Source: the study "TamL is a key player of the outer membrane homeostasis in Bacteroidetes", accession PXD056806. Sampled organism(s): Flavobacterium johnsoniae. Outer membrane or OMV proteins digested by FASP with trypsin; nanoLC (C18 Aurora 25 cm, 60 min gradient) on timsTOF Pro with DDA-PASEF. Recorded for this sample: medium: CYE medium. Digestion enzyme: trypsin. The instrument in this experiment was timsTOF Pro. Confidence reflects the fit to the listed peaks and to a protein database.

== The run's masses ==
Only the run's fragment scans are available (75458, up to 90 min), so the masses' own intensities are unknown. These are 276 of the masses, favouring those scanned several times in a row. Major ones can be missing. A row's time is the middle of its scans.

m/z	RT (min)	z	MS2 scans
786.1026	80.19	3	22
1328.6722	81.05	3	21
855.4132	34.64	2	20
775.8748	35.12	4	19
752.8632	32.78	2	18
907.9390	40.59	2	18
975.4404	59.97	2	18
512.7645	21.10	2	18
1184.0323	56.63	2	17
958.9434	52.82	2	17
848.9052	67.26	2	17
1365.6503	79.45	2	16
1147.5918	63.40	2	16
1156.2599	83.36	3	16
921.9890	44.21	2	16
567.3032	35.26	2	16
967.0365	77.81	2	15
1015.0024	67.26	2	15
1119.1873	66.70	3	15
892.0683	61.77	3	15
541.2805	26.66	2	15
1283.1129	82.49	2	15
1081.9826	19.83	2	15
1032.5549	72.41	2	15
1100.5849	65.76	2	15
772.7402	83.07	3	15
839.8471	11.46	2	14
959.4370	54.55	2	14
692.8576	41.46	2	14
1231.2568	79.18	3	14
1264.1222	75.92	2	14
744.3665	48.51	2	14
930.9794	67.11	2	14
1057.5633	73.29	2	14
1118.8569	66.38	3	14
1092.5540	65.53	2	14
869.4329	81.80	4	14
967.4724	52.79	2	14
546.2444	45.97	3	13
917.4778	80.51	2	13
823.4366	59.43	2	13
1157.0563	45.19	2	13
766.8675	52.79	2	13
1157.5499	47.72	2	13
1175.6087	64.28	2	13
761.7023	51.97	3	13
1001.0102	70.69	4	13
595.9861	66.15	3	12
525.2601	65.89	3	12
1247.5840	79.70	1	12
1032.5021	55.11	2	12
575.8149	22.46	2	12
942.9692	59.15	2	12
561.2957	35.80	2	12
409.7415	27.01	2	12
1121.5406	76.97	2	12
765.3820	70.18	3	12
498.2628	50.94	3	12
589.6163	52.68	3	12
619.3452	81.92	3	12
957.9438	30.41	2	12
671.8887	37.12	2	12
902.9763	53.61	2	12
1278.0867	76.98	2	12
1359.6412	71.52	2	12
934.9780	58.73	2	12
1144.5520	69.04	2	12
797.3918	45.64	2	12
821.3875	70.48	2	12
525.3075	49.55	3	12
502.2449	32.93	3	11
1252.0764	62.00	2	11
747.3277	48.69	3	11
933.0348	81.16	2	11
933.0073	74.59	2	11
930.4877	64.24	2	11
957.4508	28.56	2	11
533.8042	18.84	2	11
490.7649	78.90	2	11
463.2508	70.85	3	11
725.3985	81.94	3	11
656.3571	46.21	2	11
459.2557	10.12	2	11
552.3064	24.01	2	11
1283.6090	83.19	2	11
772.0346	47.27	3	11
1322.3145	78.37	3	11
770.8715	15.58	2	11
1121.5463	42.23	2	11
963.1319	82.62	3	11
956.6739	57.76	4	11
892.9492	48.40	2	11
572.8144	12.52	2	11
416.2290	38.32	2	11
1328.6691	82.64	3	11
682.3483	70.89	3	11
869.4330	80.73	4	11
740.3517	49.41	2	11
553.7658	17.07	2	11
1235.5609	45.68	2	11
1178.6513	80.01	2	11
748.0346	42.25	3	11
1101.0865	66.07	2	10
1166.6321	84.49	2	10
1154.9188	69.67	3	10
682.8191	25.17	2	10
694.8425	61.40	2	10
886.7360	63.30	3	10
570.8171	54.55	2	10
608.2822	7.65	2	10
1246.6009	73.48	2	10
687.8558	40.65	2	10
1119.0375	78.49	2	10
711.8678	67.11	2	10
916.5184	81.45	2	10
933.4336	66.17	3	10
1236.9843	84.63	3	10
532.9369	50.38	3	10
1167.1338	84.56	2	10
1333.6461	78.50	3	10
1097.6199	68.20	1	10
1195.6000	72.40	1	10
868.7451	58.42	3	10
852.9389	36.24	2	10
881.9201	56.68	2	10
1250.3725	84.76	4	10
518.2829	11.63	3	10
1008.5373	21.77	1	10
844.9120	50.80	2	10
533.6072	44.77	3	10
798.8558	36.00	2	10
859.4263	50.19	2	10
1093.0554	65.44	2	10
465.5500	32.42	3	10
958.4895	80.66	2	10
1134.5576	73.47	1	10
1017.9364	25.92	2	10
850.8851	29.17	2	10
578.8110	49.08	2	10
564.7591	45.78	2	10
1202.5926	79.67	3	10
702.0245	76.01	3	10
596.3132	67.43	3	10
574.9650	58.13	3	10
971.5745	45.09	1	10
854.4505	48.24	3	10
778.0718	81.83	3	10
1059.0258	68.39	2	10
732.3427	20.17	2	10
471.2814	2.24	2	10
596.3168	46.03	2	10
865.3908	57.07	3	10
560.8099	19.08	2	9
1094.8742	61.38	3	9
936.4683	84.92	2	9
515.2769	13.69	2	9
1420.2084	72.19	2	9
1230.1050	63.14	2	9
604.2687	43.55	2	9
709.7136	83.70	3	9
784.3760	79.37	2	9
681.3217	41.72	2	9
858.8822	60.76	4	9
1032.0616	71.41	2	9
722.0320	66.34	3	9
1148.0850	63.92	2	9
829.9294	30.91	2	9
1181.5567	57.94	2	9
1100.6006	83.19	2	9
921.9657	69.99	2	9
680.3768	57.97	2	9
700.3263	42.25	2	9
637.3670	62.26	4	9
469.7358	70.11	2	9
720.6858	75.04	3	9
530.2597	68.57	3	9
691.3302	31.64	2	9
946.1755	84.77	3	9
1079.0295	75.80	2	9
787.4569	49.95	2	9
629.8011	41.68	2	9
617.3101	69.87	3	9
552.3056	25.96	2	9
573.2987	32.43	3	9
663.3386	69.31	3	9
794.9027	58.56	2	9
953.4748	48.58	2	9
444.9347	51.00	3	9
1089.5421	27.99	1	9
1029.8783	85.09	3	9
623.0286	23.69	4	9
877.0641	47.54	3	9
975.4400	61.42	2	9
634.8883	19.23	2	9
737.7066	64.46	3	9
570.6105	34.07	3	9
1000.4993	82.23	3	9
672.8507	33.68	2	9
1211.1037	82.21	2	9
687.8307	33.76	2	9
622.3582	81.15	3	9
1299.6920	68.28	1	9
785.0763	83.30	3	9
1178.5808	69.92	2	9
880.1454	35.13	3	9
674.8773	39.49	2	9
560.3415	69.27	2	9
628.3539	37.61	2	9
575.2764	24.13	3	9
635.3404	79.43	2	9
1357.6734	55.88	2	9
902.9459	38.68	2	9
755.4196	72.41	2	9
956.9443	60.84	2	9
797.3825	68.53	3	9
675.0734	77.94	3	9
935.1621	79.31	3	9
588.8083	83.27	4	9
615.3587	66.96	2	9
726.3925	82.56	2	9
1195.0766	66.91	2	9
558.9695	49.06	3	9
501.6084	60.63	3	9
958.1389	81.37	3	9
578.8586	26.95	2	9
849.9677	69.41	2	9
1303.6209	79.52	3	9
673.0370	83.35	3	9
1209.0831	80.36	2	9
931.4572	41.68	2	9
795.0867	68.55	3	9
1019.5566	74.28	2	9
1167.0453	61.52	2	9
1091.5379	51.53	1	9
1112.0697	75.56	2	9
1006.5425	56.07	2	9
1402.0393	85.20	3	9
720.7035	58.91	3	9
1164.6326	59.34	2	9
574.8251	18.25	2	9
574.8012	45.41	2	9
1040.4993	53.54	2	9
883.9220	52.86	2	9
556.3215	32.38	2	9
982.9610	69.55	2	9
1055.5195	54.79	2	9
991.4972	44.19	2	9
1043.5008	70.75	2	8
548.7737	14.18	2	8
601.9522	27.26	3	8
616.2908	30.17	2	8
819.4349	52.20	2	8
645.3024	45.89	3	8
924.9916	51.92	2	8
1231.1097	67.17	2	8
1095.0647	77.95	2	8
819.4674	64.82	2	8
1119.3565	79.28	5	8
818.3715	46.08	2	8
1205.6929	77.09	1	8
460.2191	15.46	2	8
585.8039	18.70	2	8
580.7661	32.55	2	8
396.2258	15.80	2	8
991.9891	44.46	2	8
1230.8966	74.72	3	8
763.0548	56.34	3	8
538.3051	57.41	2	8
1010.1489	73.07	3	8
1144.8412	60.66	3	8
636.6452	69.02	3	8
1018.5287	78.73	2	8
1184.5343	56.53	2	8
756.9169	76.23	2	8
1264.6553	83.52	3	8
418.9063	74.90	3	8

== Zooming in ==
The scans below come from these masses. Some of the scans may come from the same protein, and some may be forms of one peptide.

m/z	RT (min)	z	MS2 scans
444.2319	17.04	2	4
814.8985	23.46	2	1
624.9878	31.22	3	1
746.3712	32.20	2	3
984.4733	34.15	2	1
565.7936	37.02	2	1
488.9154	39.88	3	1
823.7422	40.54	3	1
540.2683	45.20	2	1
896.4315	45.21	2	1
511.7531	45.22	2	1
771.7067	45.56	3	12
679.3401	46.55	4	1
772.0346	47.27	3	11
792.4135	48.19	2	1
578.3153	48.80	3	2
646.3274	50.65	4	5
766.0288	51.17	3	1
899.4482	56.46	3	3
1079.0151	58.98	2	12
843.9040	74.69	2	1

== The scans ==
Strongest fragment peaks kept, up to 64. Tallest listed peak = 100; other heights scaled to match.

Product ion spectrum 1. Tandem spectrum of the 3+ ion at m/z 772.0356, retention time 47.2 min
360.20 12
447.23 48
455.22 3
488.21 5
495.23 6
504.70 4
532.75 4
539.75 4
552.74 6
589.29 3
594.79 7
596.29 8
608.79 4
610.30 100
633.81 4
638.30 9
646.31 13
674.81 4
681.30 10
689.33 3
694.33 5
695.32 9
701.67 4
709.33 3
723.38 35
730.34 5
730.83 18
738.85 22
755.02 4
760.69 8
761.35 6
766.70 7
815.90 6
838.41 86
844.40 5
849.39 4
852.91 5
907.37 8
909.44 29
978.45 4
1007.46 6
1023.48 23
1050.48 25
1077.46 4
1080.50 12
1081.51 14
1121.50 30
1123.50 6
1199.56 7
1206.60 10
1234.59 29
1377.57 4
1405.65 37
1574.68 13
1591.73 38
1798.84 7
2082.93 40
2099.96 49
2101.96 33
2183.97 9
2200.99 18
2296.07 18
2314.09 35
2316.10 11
Interpretation: LTGSYYHNANLGNAN(deam)IYSANR 0.99
Source protein: Porin (Fjoh_1779, A5FJ03)
Annotation: 360.20 y3, 447.23 y4, 455.22 y8++, 495.23 b9-H2O++, 552.74 b10-NH3++, 608.79 b11-H2O++, 610.30 y5, 646.31 b12++, 694.33 b13-H2O++, 723.38 y6, 730.34 b14-NH3++, 738.85 b14++, 838.41 y7, 844.40 b16-NH3++, 852.91 b16++, 909.44 y8, 978.45 y17++, 1007.46 b9, 1023.48 y9, 1050.48 y19++, 1080.50 y10, 1081.51 y10 13C, 1121.50 b10, 1234.59 b11, 1405.65 b13, 1574.68 b15-NH3, 1591.73 b15, 2082.93 y19-NH3, 2099.96 y19, 2183.97 y20-NH3, 2200.99 y20, 2314.09 precursor

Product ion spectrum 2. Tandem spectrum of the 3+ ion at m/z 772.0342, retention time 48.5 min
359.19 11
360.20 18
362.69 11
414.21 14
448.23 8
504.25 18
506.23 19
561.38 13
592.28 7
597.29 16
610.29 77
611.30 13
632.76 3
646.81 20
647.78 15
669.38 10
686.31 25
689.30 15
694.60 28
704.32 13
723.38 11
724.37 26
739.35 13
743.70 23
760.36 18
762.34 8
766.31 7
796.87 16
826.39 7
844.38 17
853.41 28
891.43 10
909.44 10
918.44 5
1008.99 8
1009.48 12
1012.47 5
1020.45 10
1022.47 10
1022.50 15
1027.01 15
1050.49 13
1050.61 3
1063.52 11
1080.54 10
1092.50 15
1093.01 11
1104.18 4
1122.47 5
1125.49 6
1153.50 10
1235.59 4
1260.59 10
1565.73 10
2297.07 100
The same precursor as scan 1. A modification may sit on another residue here, which would move the fragments between the two sites. The peaks in common include scan 1's y3, y5, y6 and y19++.
Interpretation: LTGSYYHNAN(deam)LGNANIYSANR 0.55; or LTGSYYHN(deam)ANLGNANIYSANR 0.35
Source protein: Porin (Fjoh_1779, A5FJ03)
Annotation, assuming the first: 359.19 b4, 360.20 y3, 504.25 b5-H2O, 592.28 y5-H2O, 610.29 y5, 646.81 b12++, 723.38 y6, 739.35 b14++, 844.38 b16-NH3++, 891.43 y8-NH3, 1022.50 y9, 1050.49 y19++, 1092.50 y20-NH3++, 1122.47 b10, 1235.59 b11

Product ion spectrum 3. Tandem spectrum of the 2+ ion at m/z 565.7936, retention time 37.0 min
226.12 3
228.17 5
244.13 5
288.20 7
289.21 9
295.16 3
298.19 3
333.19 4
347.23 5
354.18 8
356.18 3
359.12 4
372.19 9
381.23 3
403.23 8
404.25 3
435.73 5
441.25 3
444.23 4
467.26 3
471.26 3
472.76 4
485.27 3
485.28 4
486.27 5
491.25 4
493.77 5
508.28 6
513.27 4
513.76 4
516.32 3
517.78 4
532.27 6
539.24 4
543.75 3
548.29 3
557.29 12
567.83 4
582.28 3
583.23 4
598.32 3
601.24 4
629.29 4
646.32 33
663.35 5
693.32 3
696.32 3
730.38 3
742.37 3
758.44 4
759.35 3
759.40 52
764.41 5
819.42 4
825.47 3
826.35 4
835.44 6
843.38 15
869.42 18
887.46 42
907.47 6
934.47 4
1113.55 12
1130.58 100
Interpretation: DKQLNEDLR 0.99
Source protein: Porin (Fjoh_1779, A5FJ03)
Annotation: 226.12 b2-H2O, 244.13 b2, 288.20 y2, 354.18 b3-H2O, 359.12 internal-NED, 372.19 b3, 403.23 y3, 444.23 y7++, 467.26 b4-H2O, 485.27 b4, 508.28 y8++, 532.27 y4, 557.29 precursor-NH3++, 582.28 b5-NH3, 629.29 y5-NH3, 646.32 y5, 742.37 y6-NH3, 759.40 y6, 826.35 b7-NH3, 843.38 b7, 887.46 y7, 1130.58 precursor

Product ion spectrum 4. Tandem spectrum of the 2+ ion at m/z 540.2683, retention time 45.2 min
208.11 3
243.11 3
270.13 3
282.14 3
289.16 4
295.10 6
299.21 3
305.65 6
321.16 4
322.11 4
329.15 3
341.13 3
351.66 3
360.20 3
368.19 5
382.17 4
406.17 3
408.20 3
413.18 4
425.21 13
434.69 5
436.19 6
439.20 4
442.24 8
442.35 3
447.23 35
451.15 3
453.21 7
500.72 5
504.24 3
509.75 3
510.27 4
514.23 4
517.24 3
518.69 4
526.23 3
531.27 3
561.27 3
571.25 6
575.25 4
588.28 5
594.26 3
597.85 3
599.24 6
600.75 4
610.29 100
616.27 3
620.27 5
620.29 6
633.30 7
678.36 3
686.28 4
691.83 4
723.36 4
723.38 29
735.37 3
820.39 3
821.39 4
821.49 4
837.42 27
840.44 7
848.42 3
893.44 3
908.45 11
Compared with scan 1, the neutral mass is about 1234.56 Da lighter. Recurring here: that scan's y3, y4, y5 and y6.
Interpretation: GNANIYSANR 0.99
Source protein: Porin (Fjoh_1779, A5FJ03)
Annotation: 243.11 b3, 289.16 y2, 305.65 y5++, 360.20 y3, 447.23 y4, 453.21 b5-NH3, 531.27 precursor-H2O++, 610.29 y5, 616.27 b6-NH3, 633.30 b6, 723.38 y6, 820.39 y7-NH3, 837.42 y7, 908.45 y8

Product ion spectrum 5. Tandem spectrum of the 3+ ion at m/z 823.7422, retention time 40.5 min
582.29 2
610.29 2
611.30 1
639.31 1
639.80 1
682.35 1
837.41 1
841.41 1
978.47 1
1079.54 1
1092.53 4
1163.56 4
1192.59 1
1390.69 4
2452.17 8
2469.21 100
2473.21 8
Interpretation: RLTGSYYHNANLGNANIYSANR 0.90
Source protein: Porin (Fjoh_1779, A5FJ03)
Annotation: 582.29 b10++, 610.29 y5, 639.31 b11++, 837.41 y7, 841.41 b7, 978.47 b8, 1079.54 y10, 1092.53 b9, 1163.56 b10, 1192.59 y11, 1390.69 b12, 2469.21 precursor

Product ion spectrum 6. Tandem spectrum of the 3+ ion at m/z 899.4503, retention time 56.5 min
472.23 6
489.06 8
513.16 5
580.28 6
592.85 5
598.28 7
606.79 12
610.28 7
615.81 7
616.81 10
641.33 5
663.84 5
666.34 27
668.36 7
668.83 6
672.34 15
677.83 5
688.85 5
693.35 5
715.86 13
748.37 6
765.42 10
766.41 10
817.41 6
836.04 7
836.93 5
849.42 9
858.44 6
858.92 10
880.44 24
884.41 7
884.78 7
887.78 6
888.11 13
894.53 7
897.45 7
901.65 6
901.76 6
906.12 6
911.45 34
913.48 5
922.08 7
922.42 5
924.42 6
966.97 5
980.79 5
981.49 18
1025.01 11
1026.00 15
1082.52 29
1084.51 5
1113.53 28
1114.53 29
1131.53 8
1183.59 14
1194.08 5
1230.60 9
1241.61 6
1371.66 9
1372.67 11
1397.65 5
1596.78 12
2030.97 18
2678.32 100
Interpretation: none found

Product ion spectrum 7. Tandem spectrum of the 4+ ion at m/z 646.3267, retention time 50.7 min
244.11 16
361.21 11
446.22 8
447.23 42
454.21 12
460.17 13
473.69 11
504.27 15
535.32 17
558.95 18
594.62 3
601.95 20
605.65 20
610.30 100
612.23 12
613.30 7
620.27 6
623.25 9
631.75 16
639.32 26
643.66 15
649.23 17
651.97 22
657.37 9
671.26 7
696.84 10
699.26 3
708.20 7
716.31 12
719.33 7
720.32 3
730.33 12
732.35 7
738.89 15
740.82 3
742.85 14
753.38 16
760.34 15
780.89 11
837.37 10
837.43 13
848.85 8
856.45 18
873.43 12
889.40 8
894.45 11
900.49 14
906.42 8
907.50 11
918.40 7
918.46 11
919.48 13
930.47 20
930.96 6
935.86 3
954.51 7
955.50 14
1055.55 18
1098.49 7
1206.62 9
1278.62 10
Compared with scan 5, this peptide measures about 113.07 Da heavier. The peaks in common include that scan's y5 and y7. Shifted by that mass: scan 5's b7 to 954.51 (b8 here).
Interpretation: IRLTGSYYHNANLGNANIYSANR 0.90
Source protein: Porin (Fjoh_1779, A5FJ03)
Annotation: 446.22 y8-NH3++, 447.23 y4, 558.95 b15+++, 610.30 y5, 780.89 b14++, 837.43 y7, 873.43 b16++, 930.47 b17++, 954.51 b8

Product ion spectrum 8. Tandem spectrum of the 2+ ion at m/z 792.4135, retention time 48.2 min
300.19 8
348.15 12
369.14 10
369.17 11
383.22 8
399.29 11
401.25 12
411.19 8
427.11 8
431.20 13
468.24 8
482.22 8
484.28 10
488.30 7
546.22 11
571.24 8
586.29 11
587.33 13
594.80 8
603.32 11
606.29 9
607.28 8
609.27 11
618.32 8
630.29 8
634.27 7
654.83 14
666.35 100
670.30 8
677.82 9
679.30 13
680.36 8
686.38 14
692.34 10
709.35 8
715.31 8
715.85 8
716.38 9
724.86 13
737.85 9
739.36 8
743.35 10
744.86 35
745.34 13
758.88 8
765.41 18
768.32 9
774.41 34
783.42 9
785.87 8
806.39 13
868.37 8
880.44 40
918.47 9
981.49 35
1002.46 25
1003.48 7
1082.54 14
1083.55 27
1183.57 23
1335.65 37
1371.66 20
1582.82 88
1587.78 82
Interpretation: VISTTTTDVPTSFSK 0.99
Source protein: Porin (Fjoh_1779, A5FJ03)
Annotation: 300.19 b3, 383.22 b4-H2O, 468.24 y4, 484.28 b5-H2O, 603.32 b6, 666.35 y6, 677.82 y13-NH3++, 686.38 b7-H2O, 765.41 y7, 783.42 precursor-H2O++, 880.44 y8, 918.47 b9, 981.49 y9, 1082.54 y10, 1183.57 y11, 1371.66 y13

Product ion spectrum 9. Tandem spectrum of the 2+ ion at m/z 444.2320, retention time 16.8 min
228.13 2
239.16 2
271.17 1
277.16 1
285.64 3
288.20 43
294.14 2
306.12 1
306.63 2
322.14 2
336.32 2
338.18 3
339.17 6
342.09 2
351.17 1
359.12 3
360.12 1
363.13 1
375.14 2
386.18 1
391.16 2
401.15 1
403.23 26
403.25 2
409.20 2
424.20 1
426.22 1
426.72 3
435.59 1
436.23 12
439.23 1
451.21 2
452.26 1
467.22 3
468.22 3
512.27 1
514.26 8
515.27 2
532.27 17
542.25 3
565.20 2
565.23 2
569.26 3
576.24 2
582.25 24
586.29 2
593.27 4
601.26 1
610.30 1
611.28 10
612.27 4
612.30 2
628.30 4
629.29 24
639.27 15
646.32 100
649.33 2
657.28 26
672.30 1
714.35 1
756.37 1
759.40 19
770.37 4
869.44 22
Relative to scan 3, the neutral mass is about 243.12 Da lighter. Recurring here: that scan's y2, y3, y4, y5 and y6.
Interpretation: QLNEDLR 0.99
Source protein: Porin (Fjoh_1779, A5FJ03)
Annotation: 228.13 internal-LN, 271.17 y2-NH3, 288.20 y2, 338.18 b3-H2O, 339.17 b3-NH3, 359.12 internal-NED, 403.23 y3, 467.22 b4-H2O, 514.26 y4-H2O, 532.27 y4, 582.25 b5-H2O, 628.30 y5-H2O, 629.29 y5-NH3, 646.32 y5, 759.40 y6

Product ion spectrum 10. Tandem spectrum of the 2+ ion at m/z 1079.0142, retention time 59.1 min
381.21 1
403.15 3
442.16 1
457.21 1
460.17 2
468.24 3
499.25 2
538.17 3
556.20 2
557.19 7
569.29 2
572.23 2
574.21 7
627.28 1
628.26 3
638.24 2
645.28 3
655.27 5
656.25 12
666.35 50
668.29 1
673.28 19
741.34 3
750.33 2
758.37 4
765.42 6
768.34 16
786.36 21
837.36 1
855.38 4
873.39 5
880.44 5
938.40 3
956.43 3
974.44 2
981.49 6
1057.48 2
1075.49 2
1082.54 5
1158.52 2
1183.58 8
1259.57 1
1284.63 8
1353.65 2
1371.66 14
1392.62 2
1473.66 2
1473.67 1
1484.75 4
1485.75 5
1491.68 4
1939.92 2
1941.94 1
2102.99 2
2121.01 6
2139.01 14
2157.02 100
Compared with scan 8, this peptide measures about 573.20 Da heavier. The peaks in common include that scan's y4, y6, y7, y8, y9, y10, y11 and y13. Shifted by that mass: that scan's b3 to 873.39 (b9 here), b9 to 1491.68 (b15 here).
Interpretation: TDADGNVISTTTTDVPTSFSK 0.99
Source protein: Porin (Fjoh_1779, A5FJ03)
Annotation: 381.21 y3, 403.15 b4, 442.16 b5-H2O, 460.17 b5, 468.24 y4, 556.20 b6-H2O, 557.19 b6-NH3, 569.29 y5, 574.21 b6, 645.28 a7, 655.27 b7-H2O, 656.25 b7-NH3, 666.35 y6, 673.28 b7, 758.37 a8, 765.42 y7, 786.36 b8, 855.38 b9-H2O, 873.39 b9, 880.44 y8, 956.43 b10-H2O, 974.44 b10, 981.49 y9, 1057.48 b11-H2O, 1075.49 b11, 1082.54 y10, 1158.52 b12-H2O, 1183.58 y11, 1259.57 b13-H2O, 1284.63 y12, 1353.65 y13-H2O, 1371.66 y13, 1392.62 b14, 1473.67 b15-H2O, 1484.75 y14, 1485.75 y14 13C, 1491.68 b15, 2157.02 precursor

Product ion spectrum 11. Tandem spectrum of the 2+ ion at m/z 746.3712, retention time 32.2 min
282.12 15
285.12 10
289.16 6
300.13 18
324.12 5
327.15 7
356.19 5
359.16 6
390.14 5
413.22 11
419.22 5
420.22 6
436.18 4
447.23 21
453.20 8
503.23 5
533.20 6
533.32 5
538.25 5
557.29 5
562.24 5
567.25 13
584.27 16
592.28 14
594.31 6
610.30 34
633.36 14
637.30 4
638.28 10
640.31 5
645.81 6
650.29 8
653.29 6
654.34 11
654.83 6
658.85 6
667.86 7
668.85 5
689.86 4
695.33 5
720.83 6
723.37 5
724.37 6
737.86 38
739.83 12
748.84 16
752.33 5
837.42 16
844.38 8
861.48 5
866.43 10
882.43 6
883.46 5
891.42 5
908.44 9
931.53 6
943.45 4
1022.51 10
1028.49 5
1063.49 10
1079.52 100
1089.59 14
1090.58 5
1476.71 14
Compared with scan 4, the neutral mass is about 412.21 Da heavier. Shared peaks include scan 4's y2, y4, y5, y6, y7 and y8.
Interpretation: NANLGNANIYSANR 0.99
Source protein: Porin (Fjoh_1779, A5FJ03)
Annotation: 282.12 b3-H2O, 289.16 y2, 300.13 b3, 356.19 internal-ANLG, 413.22 b4, 436.18 internal-YSAN, 447.23 y4, 453.20 b5-NH3, 503.23 y9-NH3++, 567.25 b6-NH3, 584.27 b6, 592.28 y5-H2O, 610.30 y5, 637.30 b7-H2O, 638.28 b7-NH3, 723.37 y6, 737.86 precursor-NH3++, 752.33 b8-NH3, 837.42 y7, 882.43 b9, 891.42 y8-NH3, 908.44 y8, 1022.51 y9, 1028.49 b10-NH3, 1079.52 y10

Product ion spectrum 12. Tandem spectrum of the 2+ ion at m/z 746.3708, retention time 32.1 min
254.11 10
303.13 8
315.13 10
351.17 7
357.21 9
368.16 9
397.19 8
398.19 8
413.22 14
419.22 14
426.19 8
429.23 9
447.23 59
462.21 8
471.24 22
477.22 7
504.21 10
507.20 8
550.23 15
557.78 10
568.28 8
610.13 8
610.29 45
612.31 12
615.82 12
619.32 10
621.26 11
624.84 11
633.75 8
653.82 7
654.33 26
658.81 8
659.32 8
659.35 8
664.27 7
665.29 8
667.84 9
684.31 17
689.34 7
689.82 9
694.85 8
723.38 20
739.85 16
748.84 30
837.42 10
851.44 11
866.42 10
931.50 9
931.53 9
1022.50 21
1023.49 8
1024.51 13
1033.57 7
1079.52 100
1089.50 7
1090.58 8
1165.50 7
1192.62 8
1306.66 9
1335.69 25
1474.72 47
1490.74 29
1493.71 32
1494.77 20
Same precursor as scan 11 and at about the same time. Shared peaks include scan 11's b4, y4, y5, y6, y7, y9 and y10.
Interpretation: NANLGNANIYSANR 0.99
Source protein: Porin (Fjoh_1779, A5FJ03)
Annotation: 413.22 b4, 447.23 y4, 610.29 y5, 653.82 y12++, 689.34 y13++, 723.38 y6, 837.42 y7, 1022.50 y9, 1079.52 y10, 1192.62 y11, 1306.66 y12

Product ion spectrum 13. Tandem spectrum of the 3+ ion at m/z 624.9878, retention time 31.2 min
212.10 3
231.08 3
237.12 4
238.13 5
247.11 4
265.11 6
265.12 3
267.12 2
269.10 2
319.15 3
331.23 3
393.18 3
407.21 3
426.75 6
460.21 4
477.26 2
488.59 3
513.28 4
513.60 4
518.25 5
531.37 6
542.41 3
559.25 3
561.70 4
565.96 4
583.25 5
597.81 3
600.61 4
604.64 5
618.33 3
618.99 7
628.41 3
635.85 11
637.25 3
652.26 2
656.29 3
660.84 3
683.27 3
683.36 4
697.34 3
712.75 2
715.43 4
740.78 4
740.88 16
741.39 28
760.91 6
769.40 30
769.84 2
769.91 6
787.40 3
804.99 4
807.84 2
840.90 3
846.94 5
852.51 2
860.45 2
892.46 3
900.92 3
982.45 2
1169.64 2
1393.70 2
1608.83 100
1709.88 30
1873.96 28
Interpretation: YTAGPNTNTTHSPSILAK 0.99
Source protein: Porin (Fjoh_1779, A5FJ03)
Annotation: 212.10 internal-PN, 237.12 a2, 247.11 b2-H2O, 265.12 b2, 331.23 y3, 393.18 b4, 426.75 y8++, 477.26 y9++, 618.99 precursor-H2O+++, 628.41 y6, 683.36 y13-H2O++, 715.43 y7, 740.88 y14++, 741.39 y14++ 13C, 769.40 y15++, 846.94 y17-NH3++, 852.51 y8, 1608.83 y16, 1709.88 y17

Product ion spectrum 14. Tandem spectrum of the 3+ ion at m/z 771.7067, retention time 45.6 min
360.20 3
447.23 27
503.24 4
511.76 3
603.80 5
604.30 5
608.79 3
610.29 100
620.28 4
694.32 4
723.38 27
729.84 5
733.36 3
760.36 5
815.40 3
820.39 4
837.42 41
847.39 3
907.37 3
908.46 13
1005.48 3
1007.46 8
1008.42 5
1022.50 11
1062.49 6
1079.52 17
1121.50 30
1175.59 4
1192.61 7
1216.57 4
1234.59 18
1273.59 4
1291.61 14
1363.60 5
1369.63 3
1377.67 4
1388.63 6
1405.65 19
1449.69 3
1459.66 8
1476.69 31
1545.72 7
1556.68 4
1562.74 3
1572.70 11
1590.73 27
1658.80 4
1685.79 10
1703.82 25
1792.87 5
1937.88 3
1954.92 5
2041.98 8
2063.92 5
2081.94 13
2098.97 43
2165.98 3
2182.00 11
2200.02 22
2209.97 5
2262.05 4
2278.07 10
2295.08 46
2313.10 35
Relative to scan 1, this peptide measures about 0.99 Da lighter. Recurring here: that scan's b9, b10, b11, b13, y3, y4, y5 and y6. Moved by the same mass: that scan's b15 to 1590.73, y7 to 837.42, y8 to 908.46, y9 to 1022.50, y10 to 1079.52.
Interpretation: LTGSYYHNANLGNANIYSANR 0.99
Source protein: Porin (Fjoh_1779, A5FJ03)
Annotation: 360.20 y3, 447.23 y4, 503.24 y9-NH3++, 511.76 y9++, 608.79 b11-H2O++, 610.29 y5, 694.32 b13-H2O++, 723.38 y6, 729.84 b14-H2O++, 820.39 y7-NH3, 837.42 y7, 908.46 y8, 1005.48 y9-NH3, 1007.46 b9, 1022.50 y9, 1062.49 y10-NH3, 1079.52 y10, 1121.50 b10, 1175.59 y11-NH3, 1192.61 y11, 1216.57 b11-H2O, 1234.59 b11, 1273.59 b12-H2O, 1291.61 b12, 1388.63 b13-NH3, 1405.65 b13, 1459.66 b14-NH3, 1476.69 b14, 1562.74 a15, 1590.73 b15, 1685.79 b16-H2O, 1703.82 b16, 1937.88 y17-NH3, 1954.92 y17, 2081.94 y19-NH3, 2098.97 y19, 2182.00 y20-H2O, 2200.02 y20, 2313.10 precursor

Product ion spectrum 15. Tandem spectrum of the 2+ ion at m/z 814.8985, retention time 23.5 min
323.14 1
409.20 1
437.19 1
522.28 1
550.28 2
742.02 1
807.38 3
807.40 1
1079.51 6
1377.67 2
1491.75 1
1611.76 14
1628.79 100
Against scan 11, this peptide measures about 137.05 Da heavier. Recurring here: scan 11's y10. Shifted by that mass: scan 11's b3 to 437.19 (b4 here), b4 to 550.28 (b5 here).
Interpretation: HNANLGNANIYSANR 0.90
Source protein: Porin (Fjoh_1779, A5FJ03)
Annotation: 323.14 b3, 437.19 b4, 522.28 a5, 550.28 b5, 1079.51 y10, 1377.67 y13, 1491.75 y14, 1628.79 precursor

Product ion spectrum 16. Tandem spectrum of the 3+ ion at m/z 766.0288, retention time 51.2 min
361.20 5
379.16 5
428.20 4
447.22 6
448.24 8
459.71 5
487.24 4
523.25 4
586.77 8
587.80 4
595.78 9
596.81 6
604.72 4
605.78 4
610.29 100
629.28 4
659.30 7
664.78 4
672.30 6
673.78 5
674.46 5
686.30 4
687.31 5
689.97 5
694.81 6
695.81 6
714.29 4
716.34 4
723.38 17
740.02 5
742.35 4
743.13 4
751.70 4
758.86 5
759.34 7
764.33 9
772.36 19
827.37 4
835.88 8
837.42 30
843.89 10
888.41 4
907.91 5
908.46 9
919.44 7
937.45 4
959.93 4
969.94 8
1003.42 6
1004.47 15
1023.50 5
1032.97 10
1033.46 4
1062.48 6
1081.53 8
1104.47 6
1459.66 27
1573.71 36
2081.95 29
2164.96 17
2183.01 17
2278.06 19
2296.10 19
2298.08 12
Interpretation: LTGSYYHNAN(-nh3)LGNANIYSANR 0.15; or LTGSYYHN(-nh3)ANLGNANIYSANR 0.15; or LTGSYYHNANLGN(-nh3)ANIYSANR 0.05
Source protein: Porin (Fjoh_1779, A5FJ03), if the peptide is right
Annotation, assuming the first: 459.71 b8-H2O++, 587.80 y11-H2O++, 596.81 y11++, 610.29 y5, 629.28 b12-NH3++, 686.30 b13-NH3++, 694.81 b13++, 723.38 y6, 837.42 y7, 843.89 b16++, 908.46 y8, 959.93 b18-H2O++, 1004.47 b19++, 1032.97 y19-NH3++, 1062.48 y10-NH3, 1104.47 b10, 1459.66 b14, 1573.71 b15, 2081.95 y19, 2164.96 y20-H2O, 2183.01 y20

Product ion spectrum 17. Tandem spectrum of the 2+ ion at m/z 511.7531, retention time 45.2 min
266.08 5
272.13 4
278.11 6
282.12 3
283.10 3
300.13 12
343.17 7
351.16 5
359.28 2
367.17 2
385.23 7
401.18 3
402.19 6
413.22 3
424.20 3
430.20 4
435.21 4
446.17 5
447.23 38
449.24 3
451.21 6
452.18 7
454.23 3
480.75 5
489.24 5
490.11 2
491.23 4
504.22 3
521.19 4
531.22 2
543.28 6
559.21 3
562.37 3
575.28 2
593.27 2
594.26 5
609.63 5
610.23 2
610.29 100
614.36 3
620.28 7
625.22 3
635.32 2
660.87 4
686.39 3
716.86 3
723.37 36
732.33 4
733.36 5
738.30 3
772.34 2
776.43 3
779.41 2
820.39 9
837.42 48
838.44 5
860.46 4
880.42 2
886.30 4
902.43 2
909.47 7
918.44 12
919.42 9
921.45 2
Relative to scan 4, this peptide measures about 57.03 Da lighter. Recurring here: scan 4's y4, y5, y6 and y7.
Interpretation: NANIYSANR 0.99
Source protein: Porin (Fjoh_1779, A5FJ03)
Annotation: 272.13 a3, 282.12 b3-H2O, 283.10 b3-NH3, 300.13 b3, 343.17 y3-NH3, 413.22 b4, 430.20 y4-NH3, 447.23 y4, 593.27 y5-NH3, 610.29 y5, 723.37 y6, 820.39 y7-NH3, 837.42 y7

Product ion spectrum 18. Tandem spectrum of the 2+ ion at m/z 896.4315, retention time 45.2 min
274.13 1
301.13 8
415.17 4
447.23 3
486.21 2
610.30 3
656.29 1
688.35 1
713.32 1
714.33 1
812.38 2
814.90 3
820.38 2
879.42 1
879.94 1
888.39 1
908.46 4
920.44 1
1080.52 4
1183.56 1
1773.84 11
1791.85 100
Compared with scan 11, this peptide measures about 300.12 Da heavier. Shared peaks include that scan's y4, y5 and y8.
Interpretation: YHNANLGNANIYSANR 0.90
Source protein: Porin (Fjoh_1779, A5FJ03)
Annotation: 301.13 b2, 415.17 b3, 447.23 y4, 486.21 b4, 610.30 y5, 814.90 y15++, 908.46 y8, 1791.85 precursor

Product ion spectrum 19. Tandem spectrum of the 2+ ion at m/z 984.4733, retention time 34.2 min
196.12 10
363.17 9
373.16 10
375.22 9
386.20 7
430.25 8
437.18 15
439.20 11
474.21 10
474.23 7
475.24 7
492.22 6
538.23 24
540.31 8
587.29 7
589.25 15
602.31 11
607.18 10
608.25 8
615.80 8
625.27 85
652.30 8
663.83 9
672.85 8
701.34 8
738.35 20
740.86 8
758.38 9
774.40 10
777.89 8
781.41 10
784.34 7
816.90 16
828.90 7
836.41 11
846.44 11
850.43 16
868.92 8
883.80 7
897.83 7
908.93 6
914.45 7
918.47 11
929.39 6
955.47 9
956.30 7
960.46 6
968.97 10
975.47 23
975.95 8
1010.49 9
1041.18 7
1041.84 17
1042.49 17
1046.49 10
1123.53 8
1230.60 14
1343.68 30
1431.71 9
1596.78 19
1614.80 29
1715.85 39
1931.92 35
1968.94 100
Interpretation: NTITKTDADGNVISTTTTD 0.90
Source protein: Porin (Fjoh_1779, A5FJ03)
Annotation: 437.18 y4, 538.23 y5, 540.31 b5-H2O, 615.80 b12++, 625.27 y6, 663.83 b13-NH3++, 738.35 y7, 774.40 b7, 816.90 b16++, 908.93 b18-H2O++, 960.46 b9, 975.47 precursor-H2O++, 975.95 precursor-NH3++, 1123.53 y11, 1230.60 b12, 1343.68 b13, 1614.80 b16-H2O, 1715.85 b17-H2O

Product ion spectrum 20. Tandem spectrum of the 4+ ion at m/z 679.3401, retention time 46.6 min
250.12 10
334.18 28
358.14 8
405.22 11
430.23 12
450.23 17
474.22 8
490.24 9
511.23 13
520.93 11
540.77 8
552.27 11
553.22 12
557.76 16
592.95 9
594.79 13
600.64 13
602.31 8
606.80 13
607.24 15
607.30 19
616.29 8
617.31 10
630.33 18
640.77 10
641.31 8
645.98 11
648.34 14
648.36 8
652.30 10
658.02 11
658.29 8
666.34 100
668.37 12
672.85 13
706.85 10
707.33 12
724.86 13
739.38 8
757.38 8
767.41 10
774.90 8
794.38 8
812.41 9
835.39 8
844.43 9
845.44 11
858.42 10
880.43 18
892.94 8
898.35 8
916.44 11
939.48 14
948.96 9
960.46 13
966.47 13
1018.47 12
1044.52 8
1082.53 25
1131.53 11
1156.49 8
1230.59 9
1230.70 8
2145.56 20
Against scan 10, the neutral mass is about 557.32 Da heavier. The peaks in common include scan 10's y6, y8 and y10. Shifted by that mass: that scan's b4 to 960.46 (b9 here), b6 to 1131.53 (b11 here), b7 to 1230.59 (b12 here).
Interpretation: NTITKTDADGNVISTTTTDVPTSFSK 0.90
Source protein: Porin (Fjoh_1779, A5FJ03)
Annotation: 430.23 b4, 450.23 y4-H2O, 552.27 y5-NH3, 557.76 b11-NH3++, 606.80 b12-H2O++, 607.30 b12-NH3++, 648.34 y6-H2O, 666.34 y6, 706.85 b14-H2O++, 757.38 b7-NH3, 845.44 b8, 858.42 b17-H2O++, 880.43 y8, 960.46 b9, 966.47 b19-H2O++, 1082.53 y10, 1131.53 b11, 1230.59 b12

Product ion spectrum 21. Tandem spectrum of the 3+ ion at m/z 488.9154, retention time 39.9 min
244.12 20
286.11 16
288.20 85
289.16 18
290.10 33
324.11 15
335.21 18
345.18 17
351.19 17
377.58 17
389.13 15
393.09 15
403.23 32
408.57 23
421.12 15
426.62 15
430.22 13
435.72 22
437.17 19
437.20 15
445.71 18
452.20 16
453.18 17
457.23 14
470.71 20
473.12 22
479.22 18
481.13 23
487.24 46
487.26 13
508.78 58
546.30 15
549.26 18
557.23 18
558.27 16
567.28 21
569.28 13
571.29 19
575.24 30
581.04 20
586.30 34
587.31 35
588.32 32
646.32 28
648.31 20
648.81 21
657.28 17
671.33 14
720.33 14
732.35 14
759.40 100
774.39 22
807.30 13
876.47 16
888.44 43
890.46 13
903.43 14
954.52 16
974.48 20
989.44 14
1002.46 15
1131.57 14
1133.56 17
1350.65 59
Compared with scan 3, this peptide measures about 334.15 Da heavier. The peaks in common include scan 3's y2, y3, y5 and y6.
Interpretation: LGYDKQ(deam)LNEDLR 0.99
Source protein: Porin (Fjoh_1779, A5FJ03)
Annotation: 288.20 y2, 403.23 y3, 435.72 y7-H2O++, 508.78 y8++, 646.32 y5, 759.40 y6, 888.44 y7, 1131.57 y9

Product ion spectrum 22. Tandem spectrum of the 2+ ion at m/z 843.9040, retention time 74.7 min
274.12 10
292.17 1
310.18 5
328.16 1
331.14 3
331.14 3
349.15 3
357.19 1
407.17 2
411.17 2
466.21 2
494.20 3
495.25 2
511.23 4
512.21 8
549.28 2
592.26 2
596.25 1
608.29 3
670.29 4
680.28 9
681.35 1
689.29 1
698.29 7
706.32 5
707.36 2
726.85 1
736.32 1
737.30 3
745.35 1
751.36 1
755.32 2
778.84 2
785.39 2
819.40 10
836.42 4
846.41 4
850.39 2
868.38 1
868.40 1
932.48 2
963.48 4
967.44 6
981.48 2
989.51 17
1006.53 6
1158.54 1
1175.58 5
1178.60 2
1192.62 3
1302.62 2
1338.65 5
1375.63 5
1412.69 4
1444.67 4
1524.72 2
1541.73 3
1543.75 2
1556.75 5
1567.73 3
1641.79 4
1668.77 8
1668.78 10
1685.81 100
Interpretation: SGFGYWGILN(-nh3)NNAYK 0.35; or SGFGYWGILNN(-nh3)NAYK 0.35; or SGFGYWGILNNN(-nh3)AYK 0.10
Source protein: Porin (Fjoh_1779, A5FJ03), if the peptide is right
Annotation, assuming the first: 274.12 b3-H2O, 292.17 y2-H2O, 310.18 y2, 331.14 b4-H2O, 349.15 b4, 407.17 internal-GYW, 494.20 b5-H2O, 495.25 y4, 512.21 b5, 670.29 a6, 680.28 b6-H2O, 689.29 y6-NH3, 698.29 b6, 706.32 y6, 737.30 b7-H2O, 755.32 b7, 819.40 y7, 850.39 b8-H2O, 868.40 b8, 932.48 y8, 963.48 b9-H2O, 981.48 b9, 989.51 y9, 1158.54 y10-NH3, 1175.58 y10, 1338.65 y11

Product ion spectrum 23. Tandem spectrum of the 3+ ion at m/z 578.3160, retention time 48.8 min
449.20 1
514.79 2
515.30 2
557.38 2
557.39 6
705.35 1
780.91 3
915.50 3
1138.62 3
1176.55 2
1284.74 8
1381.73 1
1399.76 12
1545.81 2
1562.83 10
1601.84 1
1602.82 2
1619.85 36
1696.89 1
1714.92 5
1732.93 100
Interpretation: LGYDKQLNEDLRIR 0.99
Source protein: Porin (Fjoh_1779, A5FJ03)
Annotation: 449.20 b4, 514.79 y8++, 515.30 y8++ 13C, 557.39 y4, 705.35 b6, 915.50 y7, 1176.55 b10, 1284.74 y10, 1399.76 y11, 1545.81 y12-NH3, 1562.83 y12, 1601.84 y13-H2O, 1602.82 y13-NH3, 1619.85 y13, 1732.93 precursor

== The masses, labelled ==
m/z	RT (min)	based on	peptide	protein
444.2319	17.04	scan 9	QLNEDLR	Porin (A5FJ03)
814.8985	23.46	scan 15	HNANLGNANIYSANR	Porin (A5FJ03)
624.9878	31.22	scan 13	YTAGPNTNTTHSPSILAK	Porin (A5FJ03)
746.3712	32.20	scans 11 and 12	NANLGNANIYSANR	Porin (A5FJ03)
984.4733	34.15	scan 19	NTITKTDADGNVISTTTTD	Porin (A5FJ03)
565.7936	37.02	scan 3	DKQLNEDLR	Porin (A5FJ03)
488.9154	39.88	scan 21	LGYDKQ(deam)LNEDLR	Porin (A5FJ03)
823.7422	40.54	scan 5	RLTGSYYHNANLGNANIYSANR	Porin (A5FJ03)
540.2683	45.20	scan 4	GNANIYSANR	Porin (A5FJ03)
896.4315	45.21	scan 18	YHNANLGNANIYSANR	Porin (A5FJ03)
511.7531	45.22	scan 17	NANIYSANR	Porin (A5FJ03)
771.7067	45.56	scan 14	LTGSYYHNANLGNANIYSANR	Porin (A5FJ03)
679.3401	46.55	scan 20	NTITKTDADGNVISTTTTDVPTSFSK	Porin (A5FJ03)
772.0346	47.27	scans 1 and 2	LTGSYYHNANLGNAN(deam)IYSANR	Porin (A5FJ03)
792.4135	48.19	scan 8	VISTTTTDVPTSFSK	Porin (A5FJ03)
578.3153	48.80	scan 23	LGYDKQLNEDLRIR	Porin (A5FJ03)
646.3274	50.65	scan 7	IRLTGSYYHNANLGNANIYSANR	Porin (A5FJ03)
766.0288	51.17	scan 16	LTGSYYHNAN(-nh3)LGNANIYSANR (only a guess)	Porin (A5FJ03), if the peptide is right
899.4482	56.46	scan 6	unassigned	-
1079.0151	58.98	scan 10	TDADGNVISTTTTDVPTSFSK	Porin (A5FJ03)
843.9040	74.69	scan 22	SGFGYWGILN(-nh3)NNAYK (only a guess)	Porin (A5FJ03), if the peptide is right

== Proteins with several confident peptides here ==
- Scans 1, 2, 3, 4, 5, 7, 8, 9, 10, 11, 12, 13, 14, 15, 17, 18, 19, 20, 21 and 23: 17 peptides of Porin (Fjoh_1779, A5FJ03). These scans cover residues 237-289 and 305-330 of its 483 residues. Scans 16 and 22 may belong here too.